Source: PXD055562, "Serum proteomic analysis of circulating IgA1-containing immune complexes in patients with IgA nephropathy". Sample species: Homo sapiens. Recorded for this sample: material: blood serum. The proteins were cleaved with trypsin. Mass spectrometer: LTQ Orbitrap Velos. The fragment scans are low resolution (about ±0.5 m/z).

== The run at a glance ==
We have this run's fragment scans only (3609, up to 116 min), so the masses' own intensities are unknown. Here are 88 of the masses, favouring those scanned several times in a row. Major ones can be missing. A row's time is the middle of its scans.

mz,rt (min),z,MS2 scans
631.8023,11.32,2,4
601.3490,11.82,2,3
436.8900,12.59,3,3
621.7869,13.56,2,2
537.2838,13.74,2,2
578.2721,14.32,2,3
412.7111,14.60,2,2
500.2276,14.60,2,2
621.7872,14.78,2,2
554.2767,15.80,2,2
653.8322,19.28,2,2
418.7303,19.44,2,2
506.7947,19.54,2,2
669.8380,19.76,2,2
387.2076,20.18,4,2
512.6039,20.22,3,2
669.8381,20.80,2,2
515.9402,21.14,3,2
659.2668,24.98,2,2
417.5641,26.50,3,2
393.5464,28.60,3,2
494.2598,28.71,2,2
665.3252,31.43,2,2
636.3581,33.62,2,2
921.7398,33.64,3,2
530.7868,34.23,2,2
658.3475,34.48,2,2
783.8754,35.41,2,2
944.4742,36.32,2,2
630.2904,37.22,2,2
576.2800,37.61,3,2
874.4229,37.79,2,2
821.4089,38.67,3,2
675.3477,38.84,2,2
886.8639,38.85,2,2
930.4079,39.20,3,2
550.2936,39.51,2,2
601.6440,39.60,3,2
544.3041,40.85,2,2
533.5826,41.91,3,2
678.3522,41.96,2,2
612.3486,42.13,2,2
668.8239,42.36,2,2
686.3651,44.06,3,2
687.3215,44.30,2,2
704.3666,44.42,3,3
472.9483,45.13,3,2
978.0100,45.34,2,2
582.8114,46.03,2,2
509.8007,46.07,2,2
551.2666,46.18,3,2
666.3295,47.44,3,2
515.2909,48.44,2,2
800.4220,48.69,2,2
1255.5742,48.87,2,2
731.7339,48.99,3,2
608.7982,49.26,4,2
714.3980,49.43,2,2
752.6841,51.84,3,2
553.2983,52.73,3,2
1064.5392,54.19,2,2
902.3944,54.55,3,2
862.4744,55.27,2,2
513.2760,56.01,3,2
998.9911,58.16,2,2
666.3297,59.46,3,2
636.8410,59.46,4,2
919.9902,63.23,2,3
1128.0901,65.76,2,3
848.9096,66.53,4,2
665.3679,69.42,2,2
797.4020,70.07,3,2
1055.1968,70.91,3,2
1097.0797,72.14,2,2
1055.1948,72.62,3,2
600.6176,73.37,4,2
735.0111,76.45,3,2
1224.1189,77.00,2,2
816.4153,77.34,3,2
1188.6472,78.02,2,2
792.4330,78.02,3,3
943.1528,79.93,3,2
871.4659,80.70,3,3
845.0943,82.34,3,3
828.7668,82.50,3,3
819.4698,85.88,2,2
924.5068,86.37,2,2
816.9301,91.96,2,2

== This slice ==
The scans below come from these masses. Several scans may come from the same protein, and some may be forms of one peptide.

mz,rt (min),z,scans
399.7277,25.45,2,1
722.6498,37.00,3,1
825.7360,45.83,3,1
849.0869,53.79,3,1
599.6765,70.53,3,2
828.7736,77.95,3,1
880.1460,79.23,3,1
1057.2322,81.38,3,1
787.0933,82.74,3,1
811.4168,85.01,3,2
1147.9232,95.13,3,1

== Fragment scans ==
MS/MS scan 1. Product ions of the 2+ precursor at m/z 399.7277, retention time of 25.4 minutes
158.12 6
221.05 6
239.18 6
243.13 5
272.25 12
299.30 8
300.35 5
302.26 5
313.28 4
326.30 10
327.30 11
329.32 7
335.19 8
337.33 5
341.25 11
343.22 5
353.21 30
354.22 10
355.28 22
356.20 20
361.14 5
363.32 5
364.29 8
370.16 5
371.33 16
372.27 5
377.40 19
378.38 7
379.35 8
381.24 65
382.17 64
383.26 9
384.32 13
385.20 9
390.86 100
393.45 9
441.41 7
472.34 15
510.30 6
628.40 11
Call: LEAVNPR
Confidence: less likely, 35%
Competing matches: LGAVEGPR (less likely, 25%)
More than one peptide fits the precursor and some of the fragments.
What each peak is (first sequence): y1-NH3 = 158.12, b2 = 243.13, y2 = 272.25, y6²⁺ = 343.22, prec-H2O²⁺ = 390.86, b5-NH3 = 510.30

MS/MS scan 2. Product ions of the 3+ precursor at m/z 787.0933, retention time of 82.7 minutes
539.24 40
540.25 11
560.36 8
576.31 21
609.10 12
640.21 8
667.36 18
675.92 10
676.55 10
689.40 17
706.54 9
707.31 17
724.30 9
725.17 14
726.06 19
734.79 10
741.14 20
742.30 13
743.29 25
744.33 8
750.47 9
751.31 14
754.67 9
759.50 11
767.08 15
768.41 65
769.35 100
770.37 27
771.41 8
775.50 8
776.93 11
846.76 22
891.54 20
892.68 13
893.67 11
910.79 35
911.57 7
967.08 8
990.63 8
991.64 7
Call: none found

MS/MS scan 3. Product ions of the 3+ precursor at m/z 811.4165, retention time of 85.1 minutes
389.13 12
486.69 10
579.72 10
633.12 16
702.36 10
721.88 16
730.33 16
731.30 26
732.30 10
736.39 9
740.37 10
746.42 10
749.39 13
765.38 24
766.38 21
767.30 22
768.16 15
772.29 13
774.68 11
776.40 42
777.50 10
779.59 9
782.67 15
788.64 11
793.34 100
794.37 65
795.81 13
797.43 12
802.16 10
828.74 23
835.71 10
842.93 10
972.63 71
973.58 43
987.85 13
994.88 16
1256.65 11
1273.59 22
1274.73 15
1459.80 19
Call: TIDQMLNSELQWPVPDIYLR as its M+1 isotope
Confidence: highly likely, 85%
Competing matches: none
What each peak is: b6 = 702.36, b12²⁺ = 730.33, y12²⁺ = 765.38, y6 = 776.40, y6 M+1 = 777.50, b14²⁺ = 828.74, y8 = 972.63, y8 M+1 = 973.58, y16²⁺ = 987.85, b11 = 1273.59, b11 M+1 = 1274.73, b12 = 1459.80

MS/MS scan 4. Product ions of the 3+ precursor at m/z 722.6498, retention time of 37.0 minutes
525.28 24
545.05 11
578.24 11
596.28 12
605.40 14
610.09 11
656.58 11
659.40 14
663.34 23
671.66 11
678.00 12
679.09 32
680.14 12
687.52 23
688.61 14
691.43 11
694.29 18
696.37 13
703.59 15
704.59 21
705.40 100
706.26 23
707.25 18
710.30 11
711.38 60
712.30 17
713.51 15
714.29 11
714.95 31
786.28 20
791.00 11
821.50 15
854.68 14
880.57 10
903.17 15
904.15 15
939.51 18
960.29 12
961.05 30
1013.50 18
Call: TQFNNN(+0.98)EYSQDLDAYNTK
Confidence: less likely, 25%
Competing matches: TQFNNNEYSQ(+0.98)DLDAYNTK (less likely, 20%); TQFN(+0.98)NNEYSQDLDAYNTK (less likely, 15%); TQFNN(+0.98)NEYSQDLDAYNTK (less likely, 15%)
Positional isomers that this scan does not fully resolve.
What each peak is (first sequence): y4 = 525.28, y5 = 596.28, b5 or b10-H2O²⁺ = 605.40, y11²⁺ = 659.40, y6 = 711.38, y6 M+1 = 712.30, y12-H2O²⁺ = 714.95, b14²⁺ = 821.50, b15²⁺ = 903.17, y8 = 939.51

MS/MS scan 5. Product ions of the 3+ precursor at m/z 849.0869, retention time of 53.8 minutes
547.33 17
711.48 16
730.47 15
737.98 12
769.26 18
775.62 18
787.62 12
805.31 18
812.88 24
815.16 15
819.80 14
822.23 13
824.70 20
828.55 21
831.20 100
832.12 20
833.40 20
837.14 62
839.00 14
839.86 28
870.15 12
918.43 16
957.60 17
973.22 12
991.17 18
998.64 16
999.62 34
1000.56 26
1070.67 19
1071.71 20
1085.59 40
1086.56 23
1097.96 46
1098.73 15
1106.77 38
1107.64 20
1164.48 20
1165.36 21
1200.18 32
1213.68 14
Call: GMTRPLSTLISSSQSC(+57.02)QYTLDAK as its M+1 isotope
Confidence: less likely, 35%
Competing matches: none
What each peak is: y5 = 547.33, b14²⁺ = 730.47, y13²⁺ = 737.98, b17²⁺ = 918.43, b9 = 957.60, y8 = 998.64, b18²⁺ = 999.62, b10 = 1070.67, y9 = 1085.59, y9 M+1 = 1086.56, b20²⁺ = 1106.77, b21²⁺ = 1164.48, y10 = 1213.68

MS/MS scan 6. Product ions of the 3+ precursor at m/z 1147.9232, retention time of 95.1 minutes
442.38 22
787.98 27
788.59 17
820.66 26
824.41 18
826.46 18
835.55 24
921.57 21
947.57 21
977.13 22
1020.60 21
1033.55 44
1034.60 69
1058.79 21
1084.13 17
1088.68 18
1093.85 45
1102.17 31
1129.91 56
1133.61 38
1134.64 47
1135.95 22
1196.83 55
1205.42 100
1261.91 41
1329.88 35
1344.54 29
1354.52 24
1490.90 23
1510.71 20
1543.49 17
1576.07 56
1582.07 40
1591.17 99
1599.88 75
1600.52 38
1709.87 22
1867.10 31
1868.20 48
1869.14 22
Call: YSQPEDSLIPFFEITVPESQ(+0.98)LTVSQFTLPK
Confidence: about even, 50%
Competing matches: none
What each peak is: y14²⁺ = 788.59, y7 = 820.66, y9 = 1020.60, b9 = 1033.55, y10 = 1133.61, y21²⁺ = 1205.42, y22²⁺ = 1261.91, b27²⁺ = 1543.49, y14 = 1576.07, b28-H2O²⁺ = 1591.17, b28²⁺ = 1599.88, b16 = 1867.10

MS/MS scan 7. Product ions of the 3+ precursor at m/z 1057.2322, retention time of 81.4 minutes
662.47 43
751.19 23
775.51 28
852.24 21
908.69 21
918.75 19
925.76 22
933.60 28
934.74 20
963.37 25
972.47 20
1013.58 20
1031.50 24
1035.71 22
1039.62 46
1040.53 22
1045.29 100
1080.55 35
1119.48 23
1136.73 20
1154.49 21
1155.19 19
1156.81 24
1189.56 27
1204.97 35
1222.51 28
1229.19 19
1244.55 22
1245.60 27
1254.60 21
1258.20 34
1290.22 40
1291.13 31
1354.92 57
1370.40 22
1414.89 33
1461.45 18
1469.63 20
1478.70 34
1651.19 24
Call: NVQALEIELQSQLALKQ(+0.98)SLEASLAETEGR
Confidence: less likely, 30%
Competing matches: NVQALEIELQ(+0.98)SQLALKQSLEASLAETEGR (less likely, 30%); NVQALEIELQSQ(+0.98)LALKQSLEASLAETEGR (less likely, 15%); NVQALEIELQSQLALKQSLEASLAETEGR as its M+1 isotope (less likely, 10%)
What each peak is (first sequence): y6 = 662.47, y7 = 775.51, y9 = 933.60, y9 M+1 = 934.74, y20²⁺ = 1080.55, b20²⁺ = 1119.48, y23²⁺ = 1258.20, b24²⁺ = 1290.22, b25²⁺ = 1354.92, y25-H2O²⁺ = 1370.40, y26²⁺ = 1414.89, y27²⁺ = 1478.70, b15 = 1651.19

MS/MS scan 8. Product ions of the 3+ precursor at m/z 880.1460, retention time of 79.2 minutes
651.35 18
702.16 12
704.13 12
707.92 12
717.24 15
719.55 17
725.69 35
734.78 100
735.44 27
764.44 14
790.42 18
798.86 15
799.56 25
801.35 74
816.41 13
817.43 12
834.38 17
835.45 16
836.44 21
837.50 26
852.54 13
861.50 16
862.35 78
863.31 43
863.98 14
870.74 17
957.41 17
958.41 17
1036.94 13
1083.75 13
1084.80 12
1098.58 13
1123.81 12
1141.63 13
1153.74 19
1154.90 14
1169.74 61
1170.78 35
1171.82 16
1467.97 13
Call: unknown

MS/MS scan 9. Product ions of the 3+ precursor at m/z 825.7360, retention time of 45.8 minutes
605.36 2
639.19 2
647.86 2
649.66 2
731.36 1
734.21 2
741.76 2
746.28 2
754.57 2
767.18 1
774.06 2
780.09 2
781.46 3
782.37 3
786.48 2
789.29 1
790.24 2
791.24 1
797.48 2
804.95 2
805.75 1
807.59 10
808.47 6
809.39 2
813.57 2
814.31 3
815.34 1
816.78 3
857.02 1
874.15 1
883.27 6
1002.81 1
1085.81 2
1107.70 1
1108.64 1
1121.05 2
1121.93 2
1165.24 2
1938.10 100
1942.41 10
Call: M(+15.99)SGDLSSN(+0.98)VTVSVTSSTISSNVASK
Confidence: about even, 55%
Competing matches: M(+15.99)SGDLSSNVTVSVTSSTISSNVASK as its M+1 isotope (less likely, 5%)
The 1 Da shift has two readings: isotope or deamidation.
What each peak is (first sequence): a8 = 781.46, y20-H2O = 1938.10

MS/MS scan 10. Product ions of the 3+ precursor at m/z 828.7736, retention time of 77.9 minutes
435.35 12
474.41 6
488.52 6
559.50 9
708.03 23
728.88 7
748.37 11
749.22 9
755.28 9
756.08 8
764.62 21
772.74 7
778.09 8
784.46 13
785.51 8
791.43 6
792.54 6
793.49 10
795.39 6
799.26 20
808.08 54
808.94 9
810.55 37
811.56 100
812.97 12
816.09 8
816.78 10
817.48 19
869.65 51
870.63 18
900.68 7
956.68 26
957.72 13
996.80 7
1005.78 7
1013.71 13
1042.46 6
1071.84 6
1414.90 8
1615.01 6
Call: VTASDPLDTLGSEGALSPGGVASLLR as its M+1 isotope
Confidence: highly likely, 90%
Competing matches: none
What each peak is: y9²⁺ = 435.35, b5 = 474.41, y4 = 488.52, y5 = 559.50, b16²⁺ = 764.62, y8 = 772.74, b17-H2O²⁺ = 799.26, b17²⁺ = 808.08, y9 = 869.65, y9 M+1 = 870.63, y10 = 956.68, y10 M+1 = 957.72, y21-H2O²⁺ = 996.80, y21²⁺ = 1005.78, b10 = 1013.71, b23²⁺ = 1042.46, b15 = 1414.90, b17 = 1615.01

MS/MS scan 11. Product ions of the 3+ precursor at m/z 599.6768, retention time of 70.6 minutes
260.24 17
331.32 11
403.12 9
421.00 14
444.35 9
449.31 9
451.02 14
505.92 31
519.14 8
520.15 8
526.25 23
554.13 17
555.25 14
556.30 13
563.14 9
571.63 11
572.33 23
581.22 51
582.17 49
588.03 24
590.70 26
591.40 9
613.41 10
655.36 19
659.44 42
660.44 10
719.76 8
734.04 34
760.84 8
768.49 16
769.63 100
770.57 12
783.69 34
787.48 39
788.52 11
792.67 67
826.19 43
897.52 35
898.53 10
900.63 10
Call: NVQALEIELQSQLALK
Confidence: almost certain, 99%
Competing matches: none
What each peak is: y2 = 260.24, y3 = 331.32, y4 = 444.35, b8²⁺ = 449.31, y8²⁺ = 451.02, b9²⁺ = 505.92, b5 = 526.25, y5 or y10²⁺ = 572.33, b11²⁺ = 613.41, b6 = 655.36, y6 = 659.44, y6 M+1 = 660.44, b13²⁺ = 734.04, b7 = 768.49, b14²⁺ = 769.63, y7 = 787.48, y7 M+1 = 788.52, y14²⁺ = 792.67, b15²⁺ = 826.19, b8 = 897.52, b8 M+1 = 898.53, y8 = 900.63

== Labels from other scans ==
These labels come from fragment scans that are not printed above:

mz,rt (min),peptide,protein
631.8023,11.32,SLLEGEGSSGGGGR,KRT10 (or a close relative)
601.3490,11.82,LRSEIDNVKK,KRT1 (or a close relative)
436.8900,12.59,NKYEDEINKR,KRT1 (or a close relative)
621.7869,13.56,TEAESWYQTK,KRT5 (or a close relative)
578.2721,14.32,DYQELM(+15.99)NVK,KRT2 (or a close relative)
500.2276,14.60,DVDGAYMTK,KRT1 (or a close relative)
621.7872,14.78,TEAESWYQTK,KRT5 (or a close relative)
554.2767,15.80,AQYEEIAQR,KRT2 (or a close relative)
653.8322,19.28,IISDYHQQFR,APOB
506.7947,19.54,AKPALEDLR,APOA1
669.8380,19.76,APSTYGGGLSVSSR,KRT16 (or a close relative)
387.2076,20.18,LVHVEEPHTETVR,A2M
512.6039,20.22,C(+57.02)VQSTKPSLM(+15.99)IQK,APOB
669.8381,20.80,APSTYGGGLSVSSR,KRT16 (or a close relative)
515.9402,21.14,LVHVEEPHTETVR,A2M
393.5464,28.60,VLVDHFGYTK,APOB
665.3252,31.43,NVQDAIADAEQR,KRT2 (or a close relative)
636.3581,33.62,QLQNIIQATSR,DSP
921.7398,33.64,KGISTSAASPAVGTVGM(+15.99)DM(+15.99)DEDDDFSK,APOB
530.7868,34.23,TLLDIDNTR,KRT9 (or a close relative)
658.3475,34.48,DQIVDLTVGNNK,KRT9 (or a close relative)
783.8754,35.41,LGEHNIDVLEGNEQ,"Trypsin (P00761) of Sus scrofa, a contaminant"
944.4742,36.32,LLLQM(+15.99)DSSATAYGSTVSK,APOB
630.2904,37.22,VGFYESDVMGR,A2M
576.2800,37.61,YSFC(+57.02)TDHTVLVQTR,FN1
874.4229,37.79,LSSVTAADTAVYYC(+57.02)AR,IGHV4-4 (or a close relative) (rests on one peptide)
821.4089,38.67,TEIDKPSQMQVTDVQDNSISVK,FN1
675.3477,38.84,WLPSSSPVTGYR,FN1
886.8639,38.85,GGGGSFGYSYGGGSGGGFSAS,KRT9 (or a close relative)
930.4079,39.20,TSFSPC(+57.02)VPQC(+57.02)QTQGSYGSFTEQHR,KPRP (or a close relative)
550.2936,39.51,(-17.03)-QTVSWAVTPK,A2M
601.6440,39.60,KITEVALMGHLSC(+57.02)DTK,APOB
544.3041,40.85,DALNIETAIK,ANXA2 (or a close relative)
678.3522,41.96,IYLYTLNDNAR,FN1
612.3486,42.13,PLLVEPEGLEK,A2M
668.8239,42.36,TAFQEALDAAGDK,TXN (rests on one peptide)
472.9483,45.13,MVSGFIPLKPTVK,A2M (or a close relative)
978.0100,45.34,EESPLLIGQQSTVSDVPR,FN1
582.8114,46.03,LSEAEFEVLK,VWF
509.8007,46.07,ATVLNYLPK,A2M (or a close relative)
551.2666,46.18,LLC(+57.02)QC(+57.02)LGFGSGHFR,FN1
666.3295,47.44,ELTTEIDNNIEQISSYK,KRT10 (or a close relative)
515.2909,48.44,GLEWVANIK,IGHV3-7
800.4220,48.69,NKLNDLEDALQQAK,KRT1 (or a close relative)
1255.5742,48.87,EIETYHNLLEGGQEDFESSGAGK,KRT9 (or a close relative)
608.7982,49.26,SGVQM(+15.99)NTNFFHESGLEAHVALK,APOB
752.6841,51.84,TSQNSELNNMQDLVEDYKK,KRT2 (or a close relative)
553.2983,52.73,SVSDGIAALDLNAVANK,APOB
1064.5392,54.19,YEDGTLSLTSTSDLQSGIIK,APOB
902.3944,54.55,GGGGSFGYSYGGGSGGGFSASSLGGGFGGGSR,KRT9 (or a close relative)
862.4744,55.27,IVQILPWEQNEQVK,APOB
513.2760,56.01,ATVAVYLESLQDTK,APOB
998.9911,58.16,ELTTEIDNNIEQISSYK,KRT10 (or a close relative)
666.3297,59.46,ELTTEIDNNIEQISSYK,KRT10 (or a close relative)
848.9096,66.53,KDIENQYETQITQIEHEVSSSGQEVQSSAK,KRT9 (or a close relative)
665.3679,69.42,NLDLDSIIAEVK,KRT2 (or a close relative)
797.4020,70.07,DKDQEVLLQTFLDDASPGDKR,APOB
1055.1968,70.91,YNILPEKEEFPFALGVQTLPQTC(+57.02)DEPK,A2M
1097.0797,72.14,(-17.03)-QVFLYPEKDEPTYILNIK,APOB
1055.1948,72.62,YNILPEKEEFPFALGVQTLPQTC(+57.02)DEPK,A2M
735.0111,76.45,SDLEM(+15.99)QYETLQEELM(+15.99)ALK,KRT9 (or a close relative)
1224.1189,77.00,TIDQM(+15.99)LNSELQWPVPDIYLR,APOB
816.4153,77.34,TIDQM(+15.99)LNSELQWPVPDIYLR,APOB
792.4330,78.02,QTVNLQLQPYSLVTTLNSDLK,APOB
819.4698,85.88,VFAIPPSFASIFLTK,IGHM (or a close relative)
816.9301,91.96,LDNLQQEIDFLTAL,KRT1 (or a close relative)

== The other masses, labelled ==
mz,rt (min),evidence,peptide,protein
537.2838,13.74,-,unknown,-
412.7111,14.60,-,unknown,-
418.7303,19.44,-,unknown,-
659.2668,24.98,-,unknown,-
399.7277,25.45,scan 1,LEAVNPR (only a guess),-
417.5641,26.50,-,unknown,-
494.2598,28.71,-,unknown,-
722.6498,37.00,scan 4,TQFNNN(+0.98)EYSQDLDAYNTK (only a guess),"APOB, if the peptide is right"
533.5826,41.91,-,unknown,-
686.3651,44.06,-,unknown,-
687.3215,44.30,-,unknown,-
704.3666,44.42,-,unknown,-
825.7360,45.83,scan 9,M(+15.99)SGDLSSN(+0.98)VTVSVTSSTISSNVASK (uncertain),"KRT2 (or a close relative), if the peptide is right"
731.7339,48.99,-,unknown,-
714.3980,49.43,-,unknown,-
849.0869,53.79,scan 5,GMTRPLSTLISSSQSC(+57.02)QYTLDAK as its M+1 isotope (only a guess),"APOB, if the peptide is right"
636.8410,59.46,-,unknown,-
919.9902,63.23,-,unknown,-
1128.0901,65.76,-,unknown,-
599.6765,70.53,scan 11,NVQALEIELQSQLALK,KRT10 (or a close relative)
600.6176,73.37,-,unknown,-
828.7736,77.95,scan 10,VTASDPLDTLGSEGALSPGGVASLLR as its M+1 isotope,C4A (or a close relative)
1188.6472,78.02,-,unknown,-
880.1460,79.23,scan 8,unknown,-
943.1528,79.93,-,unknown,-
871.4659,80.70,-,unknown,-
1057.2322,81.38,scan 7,NVQALEIELQSQLALKQ(+0.98)SLEASLAETEGR (modification uncertain),KRT10 (or a close relative)
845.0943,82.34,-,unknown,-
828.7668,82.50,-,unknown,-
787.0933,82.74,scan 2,unknown,-
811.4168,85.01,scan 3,TIDQMLNSELQWPVPDIYLR as its M+1 isotope,APOB
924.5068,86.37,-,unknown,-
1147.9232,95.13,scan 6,YSQPEDSLIPFFEITVPESQ(+0.98)LTVSQFTLPK (only a guess),"APOB, if the peptide is right"

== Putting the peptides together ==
- Scans 7 and 11: 2 peptides of Keratin, type I cytoskeletal 10 (KRT10, P13645). These scans cover residues 371-399 of its 584 residues.